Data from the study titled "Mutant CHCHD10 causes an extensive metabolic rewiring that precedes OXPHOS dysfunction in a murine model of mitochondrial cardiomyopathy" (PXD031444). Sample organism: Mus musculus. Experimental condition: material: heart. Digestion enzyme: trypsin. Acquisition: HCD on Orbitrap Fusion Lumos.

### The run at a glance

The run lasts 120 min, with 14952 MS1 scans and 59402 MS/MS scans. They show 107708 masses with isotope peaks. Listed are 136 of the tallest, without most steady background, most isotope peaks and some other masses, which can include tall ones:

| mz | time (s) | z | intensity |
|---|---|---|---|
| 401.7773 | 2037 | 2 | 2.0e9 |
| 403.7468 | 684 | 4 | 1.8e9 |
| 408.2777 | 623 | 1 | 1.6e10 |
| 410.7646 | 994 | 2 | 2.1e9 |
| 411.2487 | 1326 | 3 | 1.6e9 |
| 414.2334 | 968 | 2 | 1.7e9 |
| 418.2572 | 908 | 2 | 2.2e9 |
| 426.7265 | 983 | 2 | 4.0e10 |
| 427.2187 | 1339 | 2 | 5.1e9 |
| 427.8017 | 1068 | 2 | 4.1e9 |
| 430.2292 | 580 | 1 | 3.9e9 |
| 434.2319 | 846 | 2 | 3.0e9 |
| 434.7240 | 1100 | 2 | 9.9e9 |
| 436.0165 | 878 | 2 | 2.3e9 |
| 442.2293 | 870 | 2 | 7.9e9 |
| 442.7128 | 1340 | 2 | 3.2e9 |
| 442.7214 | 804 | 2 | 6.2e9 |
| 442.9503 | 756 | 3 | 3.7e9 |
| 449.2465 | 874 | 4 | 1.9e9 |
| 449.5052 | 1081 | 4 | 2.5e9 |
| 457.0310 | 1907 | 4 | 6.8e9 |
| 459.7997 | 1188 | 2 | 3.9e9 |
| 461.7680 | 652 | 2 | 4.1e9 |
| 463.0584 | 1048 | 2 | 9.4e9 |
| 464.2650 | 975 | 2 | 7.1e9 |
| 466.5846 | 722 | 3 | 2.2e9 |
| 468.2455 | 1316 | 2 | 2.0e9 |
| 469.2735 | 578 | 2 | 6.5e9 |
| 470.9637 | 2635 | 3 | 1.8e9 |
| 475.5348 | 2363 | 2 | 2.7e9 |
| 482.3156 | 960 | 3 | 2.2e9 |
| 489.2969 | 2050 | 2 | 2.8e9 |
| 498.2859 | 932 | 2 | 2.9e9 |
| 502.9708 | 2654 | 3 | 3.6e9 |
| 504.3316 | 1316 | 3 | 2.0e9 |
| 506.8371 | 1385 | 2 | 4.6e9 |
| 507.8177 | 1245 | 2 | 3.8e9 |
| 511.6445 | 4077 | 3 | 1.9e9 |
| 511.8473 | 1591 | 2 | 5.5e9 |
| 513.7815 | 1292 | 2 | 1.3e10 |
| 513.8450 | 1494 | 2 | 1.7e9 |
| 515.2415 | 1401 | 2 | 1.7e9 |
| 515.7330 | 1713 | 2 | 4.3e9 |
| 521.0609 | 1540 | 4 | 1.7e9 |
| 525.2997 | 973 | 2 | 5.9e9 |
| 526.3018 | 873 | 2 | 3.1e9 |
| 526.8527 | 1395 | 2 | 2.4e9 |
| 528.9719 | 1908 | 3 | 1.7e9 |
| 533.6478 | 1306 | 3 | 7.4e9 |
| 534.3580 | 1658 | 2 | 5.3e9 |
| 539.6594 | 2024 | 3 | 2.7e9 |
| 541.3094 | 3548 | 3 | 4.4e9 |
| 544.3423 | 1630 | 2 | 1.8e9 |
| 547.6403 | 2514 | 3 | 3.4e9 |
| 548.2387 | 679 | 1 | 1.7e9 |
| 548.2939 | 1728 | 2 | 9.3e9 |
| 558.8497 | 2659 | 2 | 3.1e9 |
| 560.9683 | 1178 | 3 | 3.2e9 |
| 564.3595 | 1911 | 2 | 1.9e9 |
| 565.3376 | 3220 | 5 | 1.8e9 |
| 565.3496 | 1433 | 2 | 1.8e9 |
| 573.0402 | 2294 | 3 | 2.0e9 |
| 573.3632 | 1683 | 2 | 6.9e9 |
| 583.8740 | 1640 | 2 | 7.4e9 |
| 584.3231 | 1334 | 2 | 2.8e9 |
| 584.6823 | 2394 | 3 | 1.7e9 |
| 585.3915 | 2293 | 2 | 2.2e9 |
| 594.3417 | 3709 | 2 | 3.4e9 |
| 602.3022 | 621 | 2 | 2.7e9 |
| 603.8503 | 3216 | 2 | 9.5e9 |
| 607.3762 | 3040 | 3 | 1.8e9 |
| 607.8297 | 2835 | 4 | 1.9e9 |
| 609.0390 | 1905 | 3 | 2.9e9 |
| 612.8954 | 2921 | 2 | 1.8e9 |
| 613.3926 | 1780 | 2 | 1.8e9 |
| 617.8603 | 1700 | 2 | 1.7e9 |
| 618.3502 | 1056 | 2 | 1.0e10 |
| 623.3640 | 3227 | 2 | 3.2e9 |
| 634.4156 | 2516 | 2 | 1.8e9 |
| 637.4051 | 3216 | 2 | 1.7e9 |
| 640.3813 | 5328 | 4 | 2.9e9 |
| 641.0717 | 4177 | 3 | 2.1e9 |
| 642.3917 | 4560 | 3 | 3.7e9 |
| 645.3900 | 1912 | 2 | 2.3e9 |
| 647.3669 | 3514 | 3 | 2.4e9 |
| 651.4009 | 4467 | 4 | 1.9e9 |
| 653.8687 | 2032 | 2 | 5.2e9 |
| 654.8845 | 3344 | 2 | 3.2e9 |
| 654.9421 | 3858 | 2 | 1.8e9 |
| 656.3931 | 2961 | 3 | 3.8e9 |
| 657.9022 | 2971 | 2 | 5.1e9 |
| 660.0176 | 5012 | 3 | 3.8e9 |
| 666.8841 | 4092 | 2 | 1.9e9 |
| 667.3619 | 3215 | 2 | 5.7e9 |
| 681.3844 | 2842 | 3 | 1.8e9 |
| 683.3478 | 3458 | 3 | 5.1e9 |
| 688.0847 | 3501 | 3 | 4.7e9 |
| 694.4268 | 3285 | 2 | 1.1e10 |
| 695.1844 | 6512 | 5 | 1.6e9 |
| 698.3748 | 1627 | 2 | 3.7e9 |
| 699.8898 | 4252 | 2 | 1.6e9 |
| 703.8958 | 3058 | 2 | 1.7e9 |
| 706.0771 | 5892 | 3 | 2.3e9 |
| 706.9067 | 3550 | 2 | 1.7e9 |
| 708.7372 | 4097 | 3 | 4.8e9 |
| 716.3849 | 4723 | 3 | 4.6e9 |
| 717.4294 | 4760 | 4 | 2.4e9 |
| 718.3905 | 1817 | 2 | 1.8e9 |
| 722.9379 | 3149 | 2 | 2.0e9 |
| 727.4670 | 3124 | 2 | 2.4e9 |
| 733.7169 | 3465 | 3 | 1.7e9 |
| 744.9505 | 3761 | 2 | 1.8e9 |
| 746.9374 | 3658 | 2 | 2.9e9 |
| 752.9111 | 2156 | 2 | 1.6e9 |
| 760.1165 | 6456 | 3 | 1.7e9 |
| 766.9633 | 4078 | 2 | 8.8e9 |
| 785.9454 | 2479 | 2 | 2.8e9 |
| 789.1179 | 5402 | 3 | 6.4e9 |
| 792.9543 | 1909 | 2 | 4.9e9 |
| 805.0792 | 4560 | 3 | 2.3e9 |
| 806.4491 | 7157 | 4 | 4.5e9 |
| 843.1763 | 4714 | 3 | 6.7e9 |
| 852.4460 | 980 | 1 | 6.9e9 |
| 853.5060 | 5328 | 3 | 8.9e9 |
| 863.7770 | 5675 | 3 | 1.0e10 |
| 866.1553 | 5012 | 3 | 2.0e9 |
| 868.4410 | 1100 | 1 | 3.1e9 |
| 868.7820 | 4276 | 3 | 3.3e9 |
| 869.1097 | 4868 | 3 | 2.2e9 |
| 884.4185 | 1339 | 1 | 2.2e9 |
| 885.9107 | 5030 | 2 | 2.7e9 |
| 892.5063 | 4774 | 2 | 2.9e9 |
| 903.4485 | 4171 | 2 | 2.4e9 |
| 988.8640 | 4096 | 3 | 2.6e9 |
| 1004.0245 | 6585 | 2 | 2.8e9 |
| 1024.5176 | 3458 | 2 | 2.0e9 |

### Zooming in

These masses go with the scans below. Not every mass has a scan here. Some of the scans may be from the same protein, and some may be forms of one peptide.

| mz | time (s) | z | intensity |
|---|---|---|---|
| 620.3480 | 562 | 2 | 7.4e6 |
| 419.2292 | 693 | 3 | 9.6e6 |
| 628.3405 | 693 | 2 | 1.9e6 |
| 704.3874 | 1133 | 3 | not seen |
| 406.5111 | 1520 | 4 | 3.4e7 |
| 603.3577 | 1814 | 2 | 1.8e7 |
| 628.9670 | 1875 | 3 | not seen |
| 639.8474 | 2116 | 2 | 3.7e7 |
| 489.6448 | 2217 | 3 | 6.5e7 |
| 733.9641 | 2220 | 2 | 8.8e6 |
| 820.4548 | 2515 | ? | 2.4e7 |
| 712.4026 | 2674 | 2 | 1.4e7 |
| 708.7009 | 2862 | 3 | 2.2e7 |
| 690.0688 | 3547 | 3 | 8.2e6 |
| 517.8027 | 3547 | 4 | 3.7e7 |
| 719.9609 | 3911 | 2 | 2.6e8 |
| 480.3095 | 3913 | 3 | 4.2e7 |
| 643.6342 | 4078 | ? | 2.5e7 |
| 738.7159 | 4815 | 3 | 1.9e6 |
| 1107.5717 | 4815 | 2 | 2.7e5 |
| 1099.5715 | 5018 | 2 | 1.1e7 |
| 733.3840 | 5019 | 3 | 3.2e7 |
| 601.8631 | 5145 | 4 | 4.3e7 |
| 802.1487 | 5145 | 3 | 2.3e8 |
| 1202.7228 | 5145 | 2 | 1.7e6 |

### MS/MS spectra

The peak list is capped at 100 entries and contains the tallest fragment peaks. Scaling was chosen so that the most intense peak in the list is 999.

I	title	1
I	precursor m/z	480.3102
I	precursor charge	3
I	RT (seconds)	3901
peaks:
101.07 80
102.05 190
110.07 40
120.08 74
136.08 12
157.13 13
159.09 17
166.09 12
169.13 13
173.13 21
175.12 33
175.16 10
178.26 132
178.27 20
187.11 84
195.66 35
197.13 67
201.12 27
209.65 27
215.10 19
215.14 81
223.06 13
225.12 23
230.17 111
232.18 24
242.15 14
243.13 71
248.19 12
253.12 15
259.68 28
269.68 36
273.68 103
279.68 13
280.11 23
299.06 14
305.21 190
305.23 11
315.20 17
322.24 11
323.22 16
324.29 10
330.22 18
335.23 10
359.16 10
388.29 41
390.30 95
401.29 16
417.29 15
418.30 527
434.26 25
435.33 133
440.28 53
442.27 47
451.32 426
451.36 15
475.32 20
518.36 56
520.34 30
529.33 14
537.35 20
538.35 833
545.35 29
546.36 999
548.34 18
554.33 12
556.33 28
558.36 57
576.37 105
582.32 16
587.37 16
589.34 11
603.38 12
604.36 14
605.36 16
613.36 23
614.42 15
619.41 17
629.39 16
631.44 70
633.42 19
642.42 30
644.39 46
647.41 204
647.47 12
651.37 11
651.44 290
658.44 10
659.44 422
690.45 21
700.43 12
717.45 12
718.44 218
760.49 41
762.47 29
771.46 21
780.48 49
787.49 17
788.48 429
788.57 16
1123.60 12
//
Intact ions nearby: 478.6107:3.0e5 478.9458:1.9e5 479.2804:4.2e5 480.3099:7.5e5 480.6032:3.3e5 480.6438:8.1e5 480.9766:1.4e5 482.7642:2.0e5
Ions assigned:
451.32	y(1) +K[TMTpro]
538.35	y(2) +S
269.68	y(2)++
651.44	y(3) +L
780.48	y(4) +E
418.30	b(1) +[TMTpro]-L
546.36	b(2) +Q
659.44	b(3) +L
788.48	b(4) +E
520.34	y(2)-H2O
633.42	y(3)-H2O
762.47	y(4)-H2O
529.33	b(2)-NH3
642.42	b(3)-NH3
771.46	b(4)-NH3
390.30	a(1)
518.36	a(2)
631.44	a(3)
760.49	a(4)
173.13	internal-LS-CO
201.12	internal-LS
215.14	internal-LE-CO
225.12	internal-LE-H2O
242.15	internal-QL
243.13	internal-LE
101.07	Imm-Q
102.05	Imm-E
305.21	tag ion
Match: [TMTpro]-LQLELSK[TMTpro], probability 0.99
Protein: Prelamin-A/C (Lmna, P48678)

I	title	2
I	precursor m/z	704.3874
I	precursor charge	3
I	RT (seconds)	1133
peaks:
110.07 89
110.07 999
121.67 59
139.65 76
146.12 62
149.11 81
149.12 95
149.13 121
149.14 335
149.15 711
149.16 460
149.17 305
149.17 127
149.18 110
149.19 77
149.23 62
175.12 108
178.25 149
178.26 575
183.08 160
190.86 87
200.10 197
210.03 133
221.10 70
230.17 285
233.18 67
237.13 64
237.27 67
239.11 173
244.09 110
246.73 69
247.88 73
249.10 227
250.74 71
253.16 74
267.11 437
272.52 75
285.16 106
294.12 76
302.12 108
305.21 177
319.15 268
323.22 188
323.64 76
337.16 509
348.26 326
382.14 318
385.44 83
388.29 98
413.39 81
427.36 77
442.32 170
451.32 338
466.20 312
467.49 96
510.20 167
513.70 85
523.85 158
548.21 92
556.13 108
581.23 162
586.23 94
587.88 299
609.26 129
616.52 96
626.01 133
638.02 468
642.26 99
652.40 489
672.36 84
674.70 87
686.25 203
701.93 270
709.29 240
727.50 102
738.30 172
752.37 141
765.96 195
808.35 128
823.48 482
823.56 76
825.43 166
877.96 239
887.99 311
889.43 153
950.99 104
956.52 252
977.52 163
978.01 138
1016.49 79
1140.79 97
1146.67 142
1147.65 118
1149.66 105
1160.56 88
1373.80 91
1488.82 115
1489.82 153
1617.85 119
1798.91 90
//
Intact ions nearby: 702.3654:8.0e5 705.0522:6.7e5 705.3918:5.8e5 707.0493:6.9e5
Ions assigned:
451.32	y(1) +K[TMTpro]
442.32	y(2)++ +K[TMTpro]
523.85	y(3)++ +Y
587.88	y(4)++ +Q
652.40	y(5)++ +E
701.93	y(6)++ +V
765.96	y(7)++ +Q
823.48	y(8)++ +D
887.99	y(9)++ +E
956.52	y(10)++ +H
638.02	y(10)+++
200.10	b(2) +AQ
337.16	b(3) +H
466.20	b(4) +E
581.23	b(5) +D
709.29	b(6) +Q
808.35	b(7) +V
183.08	b(2)-NH3
319.15	b(3)-H2O
382.14	internal-HED
510.20	internal-QHED
110.07	Imm-H
305.21	tag ion
Match: AQHEDQVEQYK[TMTpro]K[TMTpro], probability 0.99
Protein: Prelamin-A/C (Lmna, P48678)

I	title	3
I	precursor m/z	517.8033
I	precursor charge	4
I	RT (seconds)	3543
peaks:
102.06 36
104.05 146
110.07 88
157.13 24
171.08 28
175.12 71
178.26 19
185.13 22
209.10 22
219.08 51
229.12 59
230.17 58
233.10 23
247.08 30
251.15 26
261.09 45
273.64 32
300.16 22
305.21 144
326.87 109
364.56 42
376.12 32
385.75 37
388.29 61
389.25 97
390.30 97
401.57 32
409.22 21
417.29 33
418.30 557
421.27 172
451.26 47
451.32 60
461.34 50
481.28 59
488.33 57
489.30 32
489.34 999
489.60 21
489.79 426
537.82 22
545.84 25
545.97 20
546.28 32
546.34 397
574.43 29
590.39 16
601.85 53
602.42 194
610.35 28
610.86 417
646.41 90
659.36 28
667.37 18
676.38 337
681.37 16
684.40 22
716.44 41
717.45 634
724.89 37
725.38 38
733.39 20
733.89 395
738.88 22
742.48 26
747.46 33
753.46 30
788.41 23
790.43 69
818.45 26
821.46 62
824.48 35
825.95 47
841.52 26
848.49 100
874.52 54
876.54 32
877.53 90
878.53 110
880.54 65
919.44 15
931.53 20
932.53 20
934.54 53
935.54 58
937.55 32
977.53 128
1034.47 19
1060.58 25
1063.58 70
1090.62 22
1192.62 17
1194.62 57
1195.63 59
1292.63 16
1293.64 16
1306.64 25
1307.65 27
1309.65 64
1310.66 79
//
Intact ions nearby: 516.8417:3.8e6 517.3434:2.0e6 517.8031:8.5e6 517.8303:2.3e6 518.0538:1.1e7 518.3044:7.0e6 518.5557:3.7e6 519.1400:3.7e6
Ions assigned:
451.32	y(1) +K[TMTpro]
385.75	y(3)++ +YR
841.52	y(4) +A
421.27	y(4)++
489.79	y(5)++ +H
326.87	y(5)+++
546.34	y(6)++ +I
364.56	y(6)+++
610.86	y(7)++ +E
676.38	y(8)++ +M
451.26	y(8)+++
733.89	y(9)++ +D
489.60	y(9)+++
790.43	y(10)++ +L
825.95	y(11)++ +A
418.30	b(1) +[TMTpro]-L
489.34	b(2) +A
602.42	b(3) +L
717.45	b(4) +D
848.49	b(5) +M
977.53	b(6) +E
1090.62	b(7) +I
590.39	y(2)-NH3
753.46	y(3)-NH3
481.28	y(5)-NH3++
537.82	y(6)-NH3++
601.85	y(7)-H2O++
667.37	y(8)-H2O++
724.89	y(9)-H2O++
725.38	y(9)-NH3++
390.30	a(1)
461.34	a(2)
574.43	a(3)
157.13	internal-AL-CO
185.13	internal-AL
209.10	internal-HA
219.08	internal-DM-CO
229.12	internal-LD
233.10	internal-ME-CO
247.08	internal-DM
251.15	internal-IH
261.09	internal-ME
300.16	internal-ALD
376.12	internal-DME
102.06	Imm-E
104.05	Imm-M
110.07	Imm-H
305.21	tag ion
Match: [TMTpro]-LALDMEIHAYRK[TMTpro], probability 0.99
Protein: Prelamin-A/C (Lmna, P48678)

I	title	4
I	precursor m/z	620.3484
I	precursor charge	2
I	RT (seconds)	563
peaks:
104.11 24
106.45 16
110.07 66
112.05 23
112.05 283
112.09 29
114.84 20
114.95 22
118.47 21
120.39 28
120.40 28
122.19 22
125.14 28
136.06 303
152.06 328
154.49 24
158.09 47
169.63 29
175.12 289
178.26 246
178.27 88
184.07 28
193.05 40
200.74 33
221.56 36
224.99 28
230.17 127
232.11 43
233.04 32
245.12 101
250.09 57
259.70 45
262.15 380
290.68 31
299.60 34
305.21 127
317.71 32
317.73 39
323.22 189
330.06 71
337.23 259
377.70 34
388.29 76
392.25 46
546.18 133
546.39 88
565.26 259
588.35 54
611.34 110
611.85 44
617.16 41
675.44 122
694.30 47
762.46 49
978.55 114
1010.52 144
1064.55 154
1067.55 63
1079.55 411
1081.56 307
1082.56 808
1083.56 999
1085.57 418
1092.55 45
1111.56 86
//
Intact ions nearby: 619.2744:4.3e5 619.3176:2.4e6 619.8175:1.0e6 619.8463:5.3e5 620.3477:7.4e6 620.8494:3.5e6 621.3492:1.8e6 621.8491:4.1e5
Ions assigned:
175.12	y(1) +R
262.15	y(2) +S
565.26	y(5) +SSE
694.30	y(6) +E
546.39	b(2) +K[TMTpro]L
675.44	b(3) +E
762.46	b(4) +S
978.55	b(6) +SE
158.09	y(1)-NH3
245.12	y(2)-NH3
611.34	precursor-H2O++
112.09	Imm-R-NH3
305.21	tag ion
Match: K[TMTpro]LESSESR, probability 0.30 or [TMTpro]-KLESSESR, probability 0.25
Protein: Prelamin-A/C (Lmna, P48678), if the peptide is right

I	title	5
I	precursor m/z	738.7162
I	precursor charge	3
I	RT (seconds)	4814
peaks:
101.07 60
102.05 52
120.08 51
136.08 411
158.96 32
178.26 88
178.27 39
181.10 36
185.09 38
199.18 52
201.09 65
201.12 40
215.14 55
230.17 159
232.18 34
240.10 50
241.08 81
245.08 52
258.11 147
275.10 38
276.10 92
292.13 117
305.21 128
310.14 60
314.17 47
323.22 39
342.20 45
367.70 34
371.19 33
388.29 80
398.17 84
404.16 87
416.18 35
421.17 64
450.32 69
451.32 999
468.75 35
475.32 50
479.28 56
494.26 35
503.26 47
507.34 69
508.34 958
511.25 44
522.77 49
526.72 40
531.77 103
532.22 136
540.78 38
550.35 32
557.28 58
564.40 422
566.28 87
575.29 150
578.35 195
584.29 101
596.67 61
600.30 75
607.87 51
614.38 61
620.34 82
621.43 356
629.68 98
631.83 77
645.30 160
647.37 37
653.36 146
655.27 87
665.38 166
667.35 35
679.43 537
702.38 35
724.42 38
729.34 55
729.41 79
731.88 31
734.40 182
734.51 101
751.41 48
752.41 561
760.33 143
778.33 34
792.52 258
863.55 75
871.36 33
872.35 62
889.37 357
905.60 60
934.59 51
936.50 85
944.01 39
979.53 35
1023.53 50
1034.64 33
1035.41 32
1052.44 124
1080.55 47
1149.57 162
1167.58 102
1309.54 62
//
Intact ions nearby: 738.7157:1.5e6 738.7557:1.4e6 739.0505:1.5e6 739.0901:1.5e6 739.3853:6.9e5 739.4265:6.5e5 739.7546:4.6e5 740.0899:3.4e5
Ions assigned:
451.32	y(1) +K[TMTpro]
564.40	y(2) +I
679.43	y(3) +D
792.52	y(4) +L
905.60	y(5) +L
1034.64	y(6) +E
276.10	b(2) +M[Oxidation]Q
404.16	b(3) +Q
532.22	b(4) +Q
645.30	b(5) +L
760.33	b(6) +D
889.37	b(7) +E
1052.44	b(8) +Y
1309.54	b(10) +QE
871.36	b(7)-H2O
872.35	b(7)-NH3
1035.41	b(8)-NH3
342.20	internal-LLD
371.19	internal-QEL
421.17	internal-EYQ
101.07	Imm-Q
102.05	Imm-E
136.08	Imm-Y
305.21	tag ion
Match: M[Oxidation]QQQLDEYQELLDIK[TMTpro], probability 0.99
Protein: Prelamin-A/C (Lmna, P48678)

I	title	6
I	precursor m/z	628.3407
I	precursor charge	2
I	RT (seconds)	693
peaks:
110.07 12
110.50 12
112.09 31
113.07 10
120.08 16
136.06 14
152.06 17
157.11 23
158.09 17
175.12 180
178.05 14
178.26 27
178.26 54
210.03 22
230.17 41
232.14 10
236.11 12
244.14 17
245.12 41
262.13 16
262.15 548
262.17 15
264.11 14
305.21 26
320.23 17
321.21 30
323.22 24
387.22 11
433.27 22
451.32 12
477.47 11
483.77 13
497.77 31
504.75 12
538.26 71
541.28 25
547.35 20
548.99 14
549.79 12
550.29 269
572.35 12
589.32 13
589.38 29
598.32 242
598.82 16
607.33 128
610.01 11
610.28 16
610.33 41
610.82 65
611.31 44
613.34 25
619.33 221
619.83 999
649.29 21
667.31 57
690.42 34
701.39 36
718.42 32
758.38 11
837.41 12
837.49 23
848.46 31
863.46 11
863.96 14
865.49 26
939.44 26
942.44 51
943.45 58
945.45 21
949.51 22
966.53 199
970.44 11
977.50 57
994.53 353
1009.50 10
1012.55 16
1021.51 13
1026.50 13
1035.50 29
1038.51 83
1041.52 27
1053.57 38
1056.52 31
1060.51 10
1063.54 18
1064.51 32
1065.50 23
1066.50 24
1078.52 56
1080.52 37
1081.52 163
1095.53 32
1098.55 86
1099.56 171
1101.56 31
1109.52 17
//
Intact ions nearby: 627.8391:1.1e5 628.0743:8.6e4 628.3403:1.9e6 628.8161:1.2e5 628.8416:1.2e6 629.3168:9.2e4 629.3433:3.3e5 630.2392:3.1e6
Ions assigned:
175.12	y(1) +R
262.15	y(2) +S
538.26	y(4) +FE
667.31	y(5) +E
433.27	b(1) +[TMTpro]-Q
589.38	b(2) +R
718.42	b(3) +E
865.49	b(4) +F
994.53	b(5) +E
497.77	b(5)++
541.28	b(6)++ +S
157.11	y(1)-H2O
158.09	y(1)-NH3
244.14	y(2)-H2O
245.12	y(2)-NH3
649.29	y(5)-H2O
572.35	b(2)-NH3
701.39	b(3)-NH3
848.46	b(4)-NH3
977.50	b(5)-NH3
690.42	a(3)
837.49	a(4)
966.53	a(5)
619.33	precursor-H2O++
619.83	precursor-NH3++
112.09	Imm-R-NH3
120.08	Imm-F
305.21	tag ion
Match: [TMTpro]-QREFESR, probability 0.99
Protein: Prelamin-A/C (Lmna, P48678)

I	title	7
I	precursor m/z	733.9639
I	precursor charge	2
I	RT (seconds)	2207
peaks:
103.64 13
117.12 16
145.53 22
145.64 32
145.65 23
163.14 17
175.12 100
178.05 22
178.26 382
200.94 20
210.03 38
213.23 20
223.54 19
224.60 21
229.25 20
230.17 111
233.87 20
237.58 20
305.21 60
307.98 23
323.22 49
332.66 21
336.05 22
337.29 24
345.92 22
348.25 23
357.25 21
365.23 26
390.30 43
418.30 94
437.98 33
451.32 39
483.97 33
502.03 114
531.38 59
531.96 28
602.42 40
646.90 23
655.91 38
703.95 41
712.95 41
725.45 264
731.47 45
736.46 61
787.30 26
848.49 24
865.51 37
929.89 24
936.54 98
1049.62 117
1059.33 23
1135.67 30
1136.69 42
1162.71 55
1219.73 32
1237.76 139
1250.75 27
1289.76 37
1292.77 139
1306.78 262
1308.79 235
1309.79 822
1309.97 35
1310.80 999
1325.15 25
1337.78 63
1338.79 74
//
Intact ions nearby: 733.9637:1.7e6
Ions assigned:
175.12	y(1) +R
736.46	y(3) +K[TMTpro]E
865.51	y(4) +E
936.54	y(5) +A
1049.62	y(6) +L
418.30	b(1) +[TMTpro]-L
531.38	b(2) +L
602.42	b(3) +A
731.47	b(4) +E
848.49	y(4)-NH3
390.30	a(1)
725.45	precursor-NH3++
305.21	tag ion
Match: [TMTpro]-LLAEK[TMTpro]ER, probability 0.95
Protein: Prelamin-A/C (Lmna, P48678) (or a close relative)

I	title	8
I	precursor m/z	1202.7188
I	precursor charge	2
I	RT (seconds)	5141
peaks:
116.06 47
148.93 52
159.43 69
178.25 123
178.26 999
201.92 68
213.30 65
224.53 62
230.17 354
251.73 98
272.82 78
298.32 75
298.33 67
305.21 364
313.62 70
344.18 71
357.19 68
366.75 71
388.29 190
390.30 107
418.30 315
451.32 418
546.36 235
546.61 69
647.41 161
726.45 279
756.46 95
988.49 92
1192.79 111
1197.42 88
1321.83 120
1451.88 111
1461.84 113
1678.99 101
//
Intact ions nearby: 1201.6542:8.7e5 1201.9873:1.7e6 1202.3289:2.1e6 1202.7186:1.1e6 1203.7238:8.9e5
Ions assigned:
451.32	y(1) +K[TMTpro]
726.45	y(3) +FQ
418.30	b(1) +[TMTpro]-L
546.36	b(2) +Q
647.41	b(3) +T
1192.79	b(5) +LK[TMTpro]
1321.83	b(6) +E
1678.99	b(9) +ELD
390.30	a(1)
305.21	tag ion
Match: [TMTpro]-LQTLK[TMTpro]EELDFQK[TMTpro], probability 0.99
Protein: Prelamin-A/C (Lmna, P48678)

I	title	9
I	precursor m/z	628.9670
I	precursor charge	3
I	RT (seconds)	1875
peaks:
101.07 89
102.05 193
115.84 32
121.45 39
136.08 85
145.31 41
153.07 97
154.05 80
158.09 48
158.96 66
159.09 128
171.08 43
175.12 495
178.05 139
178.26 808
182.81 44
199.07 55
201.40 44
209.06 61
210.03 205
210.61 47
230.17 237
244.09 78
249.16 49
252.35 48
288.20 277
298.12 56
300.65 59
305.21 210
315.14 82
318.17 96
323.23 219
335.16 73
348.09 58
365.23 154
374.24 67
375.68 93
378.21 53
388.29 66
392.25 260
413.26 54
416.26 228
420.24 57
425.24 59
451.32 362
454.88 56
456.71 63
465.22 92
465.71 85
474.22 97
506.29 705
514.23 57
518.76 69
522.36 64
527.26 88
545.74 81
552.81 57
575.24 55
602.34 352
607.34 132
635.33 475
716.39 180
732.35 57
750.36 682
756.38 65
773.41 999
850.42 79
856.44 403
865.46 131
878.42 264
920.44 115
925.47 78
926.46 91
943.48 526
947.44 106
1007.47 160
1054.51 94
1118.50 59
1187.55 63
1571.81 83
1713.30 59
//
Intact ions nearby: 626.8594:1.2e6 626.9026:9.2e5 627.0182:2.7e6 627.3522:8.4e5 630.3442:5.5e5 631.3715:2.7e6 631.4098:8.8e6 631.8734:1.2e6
Ions assigned:
175.12	y(1) +R
288.20	y(2) +I
416.26	y(3) +Q
602.34	y(4) +W
716.39	y(5) +N
773.41	y(6) +G
920.44	y(7) +M[Oxidation]
1007.47	y(8) +S
392.25	b(1) +[TMTpro]-S
506.29	b(2) +N
635.33	b(3) +E
750.36	b(4) +D
878.42	b(5) +Q
158.09	y(1)-NH3
756.38	y(6)-NH3
856.44	y(7)-CH4SO
943.48	y(8)-CH4SO
1118.50	y(9)-NH3
732.35	b(4)-H2O
947.44	b(6)-H2O
607.34	a(3)
850.42	a(5)
244.09	internal-NE
315.14	internal-WQ
101.07	Imm-Q
102.05	Imm-E
159.09	Imm-W
305.21	tag ion
Match: [TMTpro]-SNEDQSM[Oxidation]GNWQIR, probability 0.99
Protein: Prelamin-A/C (Lmna, P48678)

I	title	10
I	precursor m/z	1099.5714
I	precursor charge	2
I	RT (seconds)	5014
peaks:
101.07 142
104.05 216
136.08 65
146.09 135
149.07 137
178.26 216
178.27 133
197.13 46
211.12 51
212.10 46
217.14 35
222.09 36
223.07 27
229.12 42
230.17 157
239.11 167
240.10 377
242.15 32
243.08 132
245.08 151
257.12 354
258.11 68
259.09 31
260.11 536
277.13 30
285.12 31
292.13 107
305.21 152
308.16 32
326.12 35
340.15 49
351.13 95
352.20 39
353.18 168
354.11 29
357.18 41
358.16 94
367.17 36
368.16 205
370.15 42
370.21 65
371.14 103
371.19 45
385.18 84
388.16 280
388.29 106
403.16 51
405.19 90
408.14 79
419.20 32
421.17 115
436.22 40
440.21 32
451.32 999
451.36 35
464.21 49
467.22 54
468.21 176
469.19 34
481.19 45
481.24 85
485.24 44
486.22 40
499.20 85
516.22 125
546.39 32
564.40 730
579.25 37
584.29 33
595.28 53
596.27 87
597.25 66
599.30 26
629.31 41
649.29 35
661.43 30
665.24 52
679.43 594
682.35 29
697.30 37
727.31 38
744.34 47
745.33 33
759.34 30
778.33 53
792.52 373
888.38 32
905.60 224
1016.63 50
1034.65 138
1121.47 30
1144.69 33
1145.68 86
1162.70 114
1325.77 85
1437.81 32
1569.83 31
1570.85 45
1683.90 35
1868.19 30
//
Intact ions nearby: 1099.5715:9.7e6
Against scan 5, the neutral mass is about 16.00 Da lighter. Shared peaks include that scan's y(1), y(2), y(3), y(4), y(5) and y(6). Moved by the same mass: scan 5's b(2) to 260.11, b(3) to 388.16, b(4) to 516.22, b(5) to 629.31, b(6) to 744.34.
Ions assigned:
451.32	y(1) +K[TMTpro]
564.40	y(2) +I
679.43	y(3) +D
792.52	y(4) +L
905.60	y(5) +L
1034.65	y(6) +E
1162.70	y(7) +Q
1325.77	y(8) +Y
1569.83	y(10) +DE
260.11	b(2) +MQ
388.16	b(3) +Q
516.22	b(4) +Q
629.31	b(5) +L
744.34	b(6) +D
546.39	y(2)-H2O
661.43	y(3)-H2O
1016.63	y(6)-H2O
1144.69	y(7)-H2O
1145.68	y(7)-NH3
243.08	b(2)-NH3
370.15	b(3)-H2O
371.14	b(3)-NH3
499.20	b(4)-NH3
727.31	b(6)-NH3
229.12	internal-LD
240.10	internal-QE-H2O
242.15	internal-QL
245.08	internal-DE
257.12	internal-QQ
258.11	internal-QE
292.13	internal-YQ
340.15	internal-LDE-H2O
353.18	internal-QEL-H2O
357.18	internal-QLD
358.16	internal-LDE
370.21	internal-QQL
371.19	internal-QEL
385.18	internal-QQQ
403.16	internal-EYQ-H2O
408.14	internal-DEY
421.17	internal-EYQ
485.24	internal-QQLD
486.22	internal-QLDE
101.07	Imm-Q
104.05	Imm-M
136.08	Imm-Y
305.21	tag ion
Match: MQQQLDEYQELLDIK[TMTpro], probability 0.99
Protein: Prelamin-A/C (Lmna, P48678)

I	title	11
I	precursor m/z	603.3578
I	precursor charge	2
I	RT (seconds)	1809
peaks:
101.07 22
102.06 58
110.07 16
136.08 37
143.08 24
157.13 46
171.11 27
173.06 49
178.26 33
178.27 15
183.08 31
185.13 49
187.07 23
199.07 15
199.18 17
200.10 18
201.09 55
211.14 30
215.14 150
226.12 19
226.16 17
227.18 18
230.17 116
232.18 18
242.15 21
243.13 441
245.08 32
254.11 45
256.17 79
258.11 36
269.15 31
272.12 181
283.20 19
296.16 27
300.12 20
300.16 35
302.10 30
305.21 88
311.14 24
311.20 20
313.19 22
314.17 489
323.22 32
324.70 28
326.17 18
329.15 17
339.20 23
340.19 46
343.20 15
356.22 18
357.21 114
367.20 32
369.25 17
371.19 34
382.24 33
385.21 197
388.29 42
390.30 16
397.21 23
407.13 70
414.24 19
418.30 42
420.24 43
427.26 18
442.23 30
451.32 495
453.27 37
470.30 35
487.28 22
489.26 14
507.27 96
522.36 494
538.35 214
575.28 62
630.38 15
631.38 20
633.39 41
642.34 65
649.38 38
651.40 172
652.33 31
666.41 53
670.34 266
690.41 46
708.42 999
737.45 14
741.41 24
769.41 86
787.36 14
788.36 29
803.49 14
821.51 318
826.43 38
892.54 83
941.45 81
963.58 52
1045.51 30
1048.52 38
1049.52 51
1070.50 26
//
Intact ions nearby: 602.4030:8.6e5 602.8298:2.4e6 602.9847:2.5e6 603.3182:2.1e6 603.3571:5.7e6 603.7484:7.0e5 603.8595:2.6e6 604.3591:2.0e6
Ions assigned:
451.32	y(1) +K[TMTpro]
522.36	y(2) +A
651.40	y(3) +E
708.42	y(4) +G
821.51	y(5) +L
892.54	y(6) +A
963.58	y(7) +A
243.13	b(2) +LE
314.17	b(3) +A
385.21	b(4) +A
633.39	y(3)-H2O
690.41	y(4)-H2O
803.49	y(5)-H2O
296.16	b(3)-H2O
367.20	b(4)-H2O
215.14	a(2)
357.21	a(4)
143.08	internal-AA
157.13	internal-AL-CO
171.11	internal-LG
183.08	internal-EA-H2O
185.13	internal-AL
187.07	internal-GE
201.09	internal-EA
242.15	internal-ALG
254.11	internal-EAA-H2O
256.17	internal-AAL
258.11	internal-GEA
272.12	internal-EAA
300.16	internal-LGE
313.19	internal-AALG
371.19	internal-ALGE
102.06	Imm-E
305.21	tag ion
Match: LEAALGEAK[TMTpro], probability 0.99
Protein: Prelamin-A/C (Lmna, P48678)

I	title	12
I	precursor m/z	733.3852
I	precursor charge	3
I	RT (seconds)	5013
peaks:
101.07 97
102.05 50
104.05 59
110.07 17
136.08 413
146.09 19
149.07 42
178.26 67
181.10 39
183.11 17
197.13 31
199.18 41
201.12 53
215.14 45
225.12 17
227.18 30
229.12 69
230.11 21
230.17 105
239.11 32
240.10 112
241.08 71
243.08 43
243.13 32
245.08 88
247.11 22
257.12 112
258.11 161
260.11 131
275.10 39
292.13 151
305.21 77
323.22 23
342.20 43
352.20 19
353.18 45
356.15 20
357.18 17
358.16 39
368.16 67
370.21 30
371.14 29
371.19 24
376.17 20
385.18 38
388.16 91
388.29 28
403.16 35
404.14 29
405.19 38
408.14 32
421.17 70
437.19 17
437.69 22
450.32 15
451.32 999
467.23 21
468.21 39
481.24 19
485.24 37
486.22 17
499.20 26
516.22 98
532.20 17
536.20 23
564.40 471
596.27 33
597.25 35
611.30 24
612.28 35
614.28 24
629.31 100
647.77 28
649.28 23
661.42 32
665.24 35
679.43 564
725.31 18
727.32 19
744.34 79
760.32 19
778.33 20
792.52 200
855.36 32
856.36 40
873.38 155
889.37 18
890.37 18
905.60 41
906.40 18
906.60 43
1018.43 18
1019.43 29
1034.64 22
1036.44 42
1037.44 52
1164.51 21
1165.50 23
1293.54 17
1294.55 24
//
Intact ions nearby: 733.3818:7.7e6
Same neutral mass as scan 10, in a different charge state and at about the same time. Shared peaks include scan 10's b(5), b(6), y(1), y(2), y(3), y(4), y(5) and y(6).
Ions assigned:
451.32	y(1) +K[TMTpro]
564.40	y(2) +I
679.43	y(3) +D
792.52	y(4) +L
905.60	y(5) +L
1034.64	y(6) +E
260.11	b(2) +MQ
388.16	b(3) +Q
516.22	b(4) +Q
629.31	b(5) +L
744.34	b(6) +D
873.38	b(7) +E
1036.44	b(8) +Y
1164.51	b(9) +Q
1293.54	b(10) +E
661.42	y(3)-H2O
243.08	b(2)-NH3
371.14	b(3)-NH3
499.20	b(4)-NH3
611.30	b(5)-H2O
612.28	b(5)-NH3
855.36	b(7)-H2O
856.36	b(7)-NH3
1018.43	b(8)-H2O
199.18	internal-LL-CO
201.12	internal-LD-CO
215.14	internal-EL-CO
225.12	internal-EL-H2O
227.18	internal-LL
229.12	internal-LD
230.11	internal-QE-CO
240.10	internal-QE-H2O
243.13	internal-EL
245.08	internal-DE
257.12	internal-QQ
258.11	internal-QE
292.13	internal-YQ
342.20	internal-LLD
353.18	internal-QEL-H2O
357.18	internal-QLD
358.16	internal-LDE
370.21	internal-QQL
371.19	internal-QEL
385.18	internal-QQQ
403.16	internal-EYQ-H2O
408.14	internal-DEY
421.17	internal-EYQ
485.24	internal-QQLD
486.22	internal-QLDE
536.20	internal-DEYQ
101.07	Imm-Q
102.05	Imm-E
104.05	Imm-M
136.08	Imm-Y
305.21	tag ion
906.60	y(5) 13C
1037.44	b(8) 13C
1165.50	b(9) 13C
1294.55	b(10) 13C
Match: MQQQLDEYQELLDIK[TMTpro], probability 0.99
Protein: Prelamin-A/C (Lmna, P48678)

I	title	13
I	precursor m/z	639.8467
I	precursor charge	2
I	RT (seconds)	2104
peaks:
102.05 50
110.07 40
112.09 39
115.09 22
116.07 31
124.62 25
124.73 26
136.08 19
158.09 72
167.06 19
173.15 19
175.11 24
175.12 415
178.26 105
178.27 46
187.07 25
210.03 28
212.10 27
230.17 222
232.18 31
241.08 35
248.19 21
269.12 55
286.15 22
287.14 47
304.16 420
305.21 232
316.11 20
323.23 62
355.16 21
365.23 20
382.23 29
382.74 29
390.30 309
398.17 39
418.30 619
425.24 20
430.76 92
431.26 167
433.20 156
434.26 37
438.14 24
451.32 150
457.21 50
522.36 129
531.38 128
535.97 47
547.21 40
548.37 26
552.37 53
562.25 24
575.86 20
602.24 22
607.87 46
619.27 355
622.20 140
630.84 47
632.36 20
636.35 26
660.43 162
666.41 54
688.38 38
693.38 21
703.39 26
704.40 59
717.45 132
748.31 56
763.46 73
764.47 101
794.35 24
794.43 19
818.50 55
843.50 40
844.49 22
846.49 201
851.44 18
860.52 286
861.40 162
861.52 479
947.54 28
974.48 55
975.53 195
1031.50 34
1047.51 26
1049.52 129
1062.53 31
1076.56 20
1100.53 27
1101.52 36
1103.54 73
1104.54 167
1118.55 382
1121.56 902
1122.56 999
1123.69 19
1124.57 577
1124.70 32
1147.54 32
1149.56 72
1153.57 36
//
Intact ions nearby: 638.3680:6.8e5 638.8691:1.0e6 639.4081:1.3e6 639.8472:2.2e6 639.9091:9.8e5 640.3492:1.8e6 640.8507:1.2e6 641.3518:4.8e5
Ions assigned:
175.12	y(1) +R
304.16	y(2) +E
433.20	y(3) +E
562.25	y(4) +E
619.27	y(5) +G
748.31	y(6) +E
861.40	y(7) +L
418.30	b(1) +[TMTpro]-L
531.38	b(2) +L
660.43	b(3) +E
717.45	b(4) +G
846.49	b(5) +E
975.53	b(6) +E
158.09	y(1)-NH3
286.15	y(2)-H2O
287.14	y(2)-NH3
602.24	y(5)-NH3
390.30	a(1)
818.50	a(5)
947.54	a(6)
630.84	precursor-H2O++
316.11	internal-EGE
102.05	Imm-E
112.09	Imm-R-NH3
305.21	tag ion
Match: [TMTpro]-LLEGEEER, probability 0.99
Protein: Prelamin-A/C (Lmna, P48678) (or a close relative)

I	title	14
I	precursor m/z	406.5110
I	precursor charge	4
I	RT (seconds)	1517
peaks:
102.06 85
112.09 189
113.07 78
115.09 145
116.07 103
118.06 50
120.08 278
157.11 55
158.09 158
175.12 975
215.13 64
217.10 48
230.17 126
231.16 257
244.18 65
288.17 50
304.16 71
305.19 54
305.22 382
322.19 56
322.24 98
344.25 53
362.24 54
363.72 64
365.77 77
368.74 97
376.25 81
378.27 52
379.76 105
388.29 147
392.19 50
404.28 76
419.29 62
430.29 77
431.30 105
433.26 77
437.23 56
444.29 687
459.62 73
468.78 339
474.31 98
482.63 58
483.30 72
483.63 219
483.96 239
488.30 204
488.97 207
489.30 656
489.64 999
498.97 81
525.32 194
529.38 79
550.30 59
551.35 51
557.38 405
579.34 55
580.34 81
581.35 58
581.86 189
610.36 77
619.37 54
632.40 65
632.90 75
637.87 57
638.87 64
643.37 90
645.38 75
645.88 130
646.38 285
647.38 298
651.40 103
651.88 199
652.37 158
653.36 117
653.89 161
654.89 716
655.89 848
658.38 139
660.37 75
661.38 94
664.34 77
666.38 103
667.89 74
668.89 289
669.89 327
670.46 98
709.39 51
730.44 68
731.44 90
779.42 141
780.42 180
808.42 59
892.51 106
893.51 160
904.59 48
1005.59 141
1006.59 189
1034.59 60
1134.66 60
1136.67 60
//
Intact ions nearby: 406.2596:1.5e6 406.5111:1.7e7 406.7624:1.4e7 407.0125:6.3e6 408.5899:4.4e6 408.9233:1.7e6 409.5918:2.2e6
Ions assigned:
175.12	y(1) +R
304.16	y(2) +E
368.74	y(3)++ +K[TMTpro]
433.26	y(4)++ +E
468.78	y(5)++ +A
525.32	y(6)++ +L
581.86	y(7)++ +L
231.16	b(1)++ +[TMTpro]-R
344.25	b(3)++ +LL
379.76	b(4)++ +A
444.29	b(5)++ +E
157.11	y(1)-H2O
158.09	y(1)-NH3
557.38	b(2)-NH3
670.46	b(3)-NH3
102.06	Imm-E
112.09	Imm-R-NH3
305.22	tag ion
Match: [TMTpro]-RLLAEK[TMTpro]ER, probability 0.99
Protein: Prelamin-A/C (Lmna, P48678)

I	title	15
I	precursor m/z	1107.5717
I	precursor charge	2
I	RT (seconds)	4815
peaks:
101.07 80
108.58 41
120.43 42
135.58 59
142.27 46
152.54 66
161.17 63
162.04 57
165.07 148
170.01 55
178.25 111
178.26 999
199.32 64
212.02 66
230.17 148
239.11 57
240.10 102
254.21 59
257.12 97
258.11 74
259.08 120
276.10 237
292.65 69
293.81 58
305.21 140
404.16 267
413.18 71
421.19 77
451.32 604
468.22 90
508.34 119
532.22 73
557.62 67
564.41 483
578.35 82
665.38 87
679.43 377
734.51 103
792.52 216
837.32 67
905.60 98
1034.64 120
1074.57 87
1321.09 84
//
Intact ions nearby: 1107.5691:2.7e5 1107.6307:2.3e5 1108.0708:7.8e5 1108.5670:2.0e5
The same neutral mass as scan 5, in a different charge state and at about the same time. Shared peaks include that scan's b(3), b(4), y(1), y(2), y(3), y(4), y(5) and y(6).
Ions assigned:
451.32	y(1) +K[TMTpro]
564.41	y(2) +I
679.43	y(3) +D
792.52	y(4) +L
905.60	y(5) +L
1034.64	y(6) +E
276.10	b(2) +M[Oxidation]Q
404.16	b(3) +Q
532.22	b(4) +Q
259.08	b(2)-NH3
468.22	b(4)-CH4SO
240.10	internal-QE-H2O
257.12	internal-QQ
258.11	internal-QE
101.07	Imm-Q
305.21	tag ion
Match: M[Oxidation]QQQLDEYQELLDIK[TMTpro], probability 0.99
Protein: Prelamin-A/C (Lmna, P48678)

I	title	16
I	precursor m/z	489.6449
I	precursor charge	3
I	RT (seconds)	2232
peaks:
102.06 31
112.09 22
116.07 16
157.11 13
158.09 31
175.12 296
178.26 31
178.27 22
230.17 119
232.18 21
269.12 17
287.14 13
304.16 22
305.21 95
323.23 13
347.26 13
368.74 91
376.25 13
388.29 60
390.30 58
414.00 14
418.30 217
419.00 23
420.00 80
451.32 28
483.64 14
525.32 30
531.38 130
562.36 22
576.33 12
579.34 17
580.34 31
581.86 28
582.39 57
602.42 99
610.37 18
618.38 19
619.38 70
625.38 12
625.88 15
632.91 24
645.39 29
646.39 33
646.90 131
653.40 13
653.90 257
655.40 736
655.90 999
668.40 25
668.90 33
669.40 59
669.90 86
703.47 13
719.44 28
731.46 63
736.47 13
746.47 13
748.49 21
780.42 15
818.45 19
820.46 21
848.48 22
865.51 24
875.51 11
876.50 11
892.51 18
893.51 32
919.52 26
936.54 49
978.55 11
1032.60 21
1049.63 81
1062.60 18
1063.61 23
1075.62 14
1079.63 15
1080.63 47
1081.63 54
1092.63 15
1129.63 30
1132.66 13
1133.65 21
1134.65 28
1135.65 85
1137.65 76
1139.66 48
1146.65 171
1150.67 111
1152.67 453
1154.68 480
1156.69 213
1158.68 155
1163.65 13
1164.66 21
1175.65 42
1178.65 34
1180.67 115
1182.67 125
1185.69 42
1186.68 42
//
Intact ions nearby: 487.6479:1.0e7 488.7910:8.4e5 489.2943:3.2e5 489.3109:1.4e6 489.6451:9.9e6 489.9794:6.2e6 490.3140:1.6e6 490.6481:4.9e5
The same neutral mass as scan 7, at another charge and at about the same time. Recurring here: that scan's b(2), b(3), b(4), y(1), y(3), y(4), y(5) and y(6).
Ions assigned:
175.12	y(1) +R
304.16	y(2) +E
736.47	y(3) +K[TMTpro]
368.74	y(3)++
865.51	y(4) +E
936.54	y(5) +A
1049.63	y(6) +L
525.32	y(6)++
418.30	b(1) +[TMTpro]-L
531.38	b(2) +L
602.42	b(3) +A
731.46	b(4) +E
582.39	b(5)++ +K[TMTpro]
157.11	y(1)-H2O
158.09	y(1)-NH3
287.14	y(2)-NH3
719.44	y(3)-NH3
848.48	y(4)-NH3
919.52	y(5)-NH3
1032.60	y(6)-NH3
390.30	a(1)
703.47	a(4)
483.64	precursor-H2O+++
746.47	internal-LAEK[TMTpro]
102.06	Imm-E
112.09	Imm-R-NH3
305.21	tag ion
Match: [TMTpro]-LLAEK[TMTpro]ER, probability 0.99
Protein: Prelamin-A/C (Lmna, P48678) (or a close relative)

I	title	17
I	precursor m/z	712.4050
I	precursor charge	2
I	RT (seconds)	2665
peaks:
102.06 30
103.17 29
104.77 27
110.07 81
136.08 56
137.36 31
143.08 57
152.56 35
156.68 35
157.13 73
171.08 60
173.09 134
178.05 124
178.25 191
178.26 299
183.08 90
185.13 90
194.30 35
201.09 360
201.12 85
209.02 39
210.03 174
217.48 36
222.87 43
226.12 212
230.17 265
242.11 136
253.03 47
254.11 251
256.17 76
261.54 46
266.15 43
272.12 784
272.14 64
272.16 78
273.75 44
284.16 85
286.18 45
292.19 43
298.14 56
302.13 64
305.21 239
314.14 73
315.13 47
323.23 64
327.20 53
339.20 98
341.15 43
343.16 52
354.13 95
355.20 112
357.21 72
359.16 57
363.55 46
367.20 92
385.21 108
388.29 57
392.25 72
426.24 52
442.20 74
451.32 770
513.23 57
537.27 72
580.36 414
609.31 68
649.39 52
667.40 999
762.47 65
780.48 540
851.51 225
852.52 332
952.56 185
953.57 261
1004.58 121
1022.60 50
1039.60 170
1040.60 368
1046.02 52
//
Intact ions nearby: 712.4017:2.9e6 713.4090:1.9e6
Ions assigned:
451.32	y(1) +K[TMTpro]
580.36	y(2) +E
667.40	y(3) +S
780.48	y(4) +L
851.51	y(5) +A
952.56	y(6) +T
1039.60	y(7) +S
201.09	b(2) +EA
272.12	b(3) +A
385.21	b(4) +L
649.39	y(3)-H2O
762.47	y(4)-H2O
183.08	b(2)-H2O
254.11	b(3)-H2O
367.20	b(4)-H2O
102.06	a(1)
173.09	a(2)
357.21	a(4)
143.08	internal-AA
157.13	internal-AL-CO
185.13	internal-AL
201.12	internal-LS
256.17	internal-AAL
272.16	internal-ALS
286.18	internal-TAL
305.21	tag ion
Match: EAALSTALSEK[TMTpro], probability 0.99
Protein: Prelamin-A/C (Lmna, P48678)

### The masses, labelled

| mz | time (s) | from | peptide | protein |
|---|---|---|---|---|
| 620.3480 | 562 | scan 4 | K[TMTpro]LESSESR (only a guess) | Lmna, if the peptide is right |
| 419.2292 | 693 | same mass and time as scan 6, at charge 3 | [TMTpro]-QREFESR | Lmna |
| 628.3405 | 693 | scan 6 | [TMTpro]-QREFESR | Lmna |
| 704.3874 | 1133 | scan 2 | AQHEDQVEQYK[TMTpro]K[TMTpro] | Lmna |
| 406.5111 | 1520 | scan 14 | [TMTpro]-RLLAEK[TMTpro]ER | Lmna |
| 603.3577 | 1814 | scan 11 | LEAALGEAK[TMTpro] | Lmna |
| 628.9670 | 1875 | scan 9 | [TMTpro]-SNEDQSM[Oxidation]GNWQIR | Lmna |
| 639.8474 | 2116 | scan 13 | [TMTpro]-LLEGEEER | Lmna (or a close relative) |
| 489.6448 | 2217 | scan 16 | [TMTpro]-LLAEK[TMTpro]ER | Lmna (or a close relative) |
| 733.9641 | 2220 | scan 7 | [TMTpro]-LLAEK[TMTpro]ER | Lmna (or a close relative) |
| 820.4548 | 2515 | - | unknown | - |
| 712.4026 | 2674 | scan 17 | EAALSTALSEK[TMTpro] | Lmna |
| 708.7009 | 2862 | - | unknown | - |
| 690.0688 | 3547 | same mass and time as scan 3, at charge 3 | [TMTpro]-LALDMEIHAYRK[TMTpro] | Lmna |
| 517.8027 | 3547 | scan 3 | [TMTpro]-LALDMEIHAYRK[TMTpro] | Lmna |
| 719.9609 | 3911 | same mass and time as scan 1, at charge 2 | [TMTpro]-LQLELSK[TMTpro] | Lmna |
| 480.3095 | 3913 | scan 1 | [TMTpro]-LQLELSK[TMTpro] | Lmna |
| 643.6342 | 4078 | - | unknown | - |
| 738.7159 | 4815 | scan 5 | M[Oxidation]QQQLDEYQELLDIK[TMTpro] | Lmna |
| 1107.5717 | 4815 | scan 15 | M[Oxidation]QQQLDEYQELLDIK[TMTpro] | Lmna |
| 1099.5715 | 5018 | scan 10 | MQQQLDEYQELLDIK[TMTpro] | Lmna |
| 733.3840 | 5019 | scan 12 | MQQQLDEYQELLDIK[TMTpro] | Lmna |
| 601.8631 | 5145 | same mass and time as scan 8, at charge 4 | [TMTpro]-LQTLK[TMTpro]EELDFQK[TMTpro] | Lmna |
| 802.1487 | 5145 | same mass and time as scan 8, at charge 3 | [TMTpro]-LQTLK[TMTpro]EELDFQK[TMTpro] | Lmna |
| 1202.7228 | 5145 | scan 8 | [TMTpro]-LQTLK[TMTpro]EELDFQK[TMTpro] | Lmna |

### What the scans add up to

- Scans 1, 2, 3, 5, 6, 7, 8, 9, 10, 11, 12, 13, 14, 15, 16 and 17: 12 peptides of Prelamin-A/C (Lmna, P48678). These scans cover residues 102-108, 145-155, 172-180, 197-208, 234-240, 250-261, 336-343, 352-386 and 458-470 of its 665 residues. 2 of the peptides could also come from a close relative. Scan 4 may belong here too.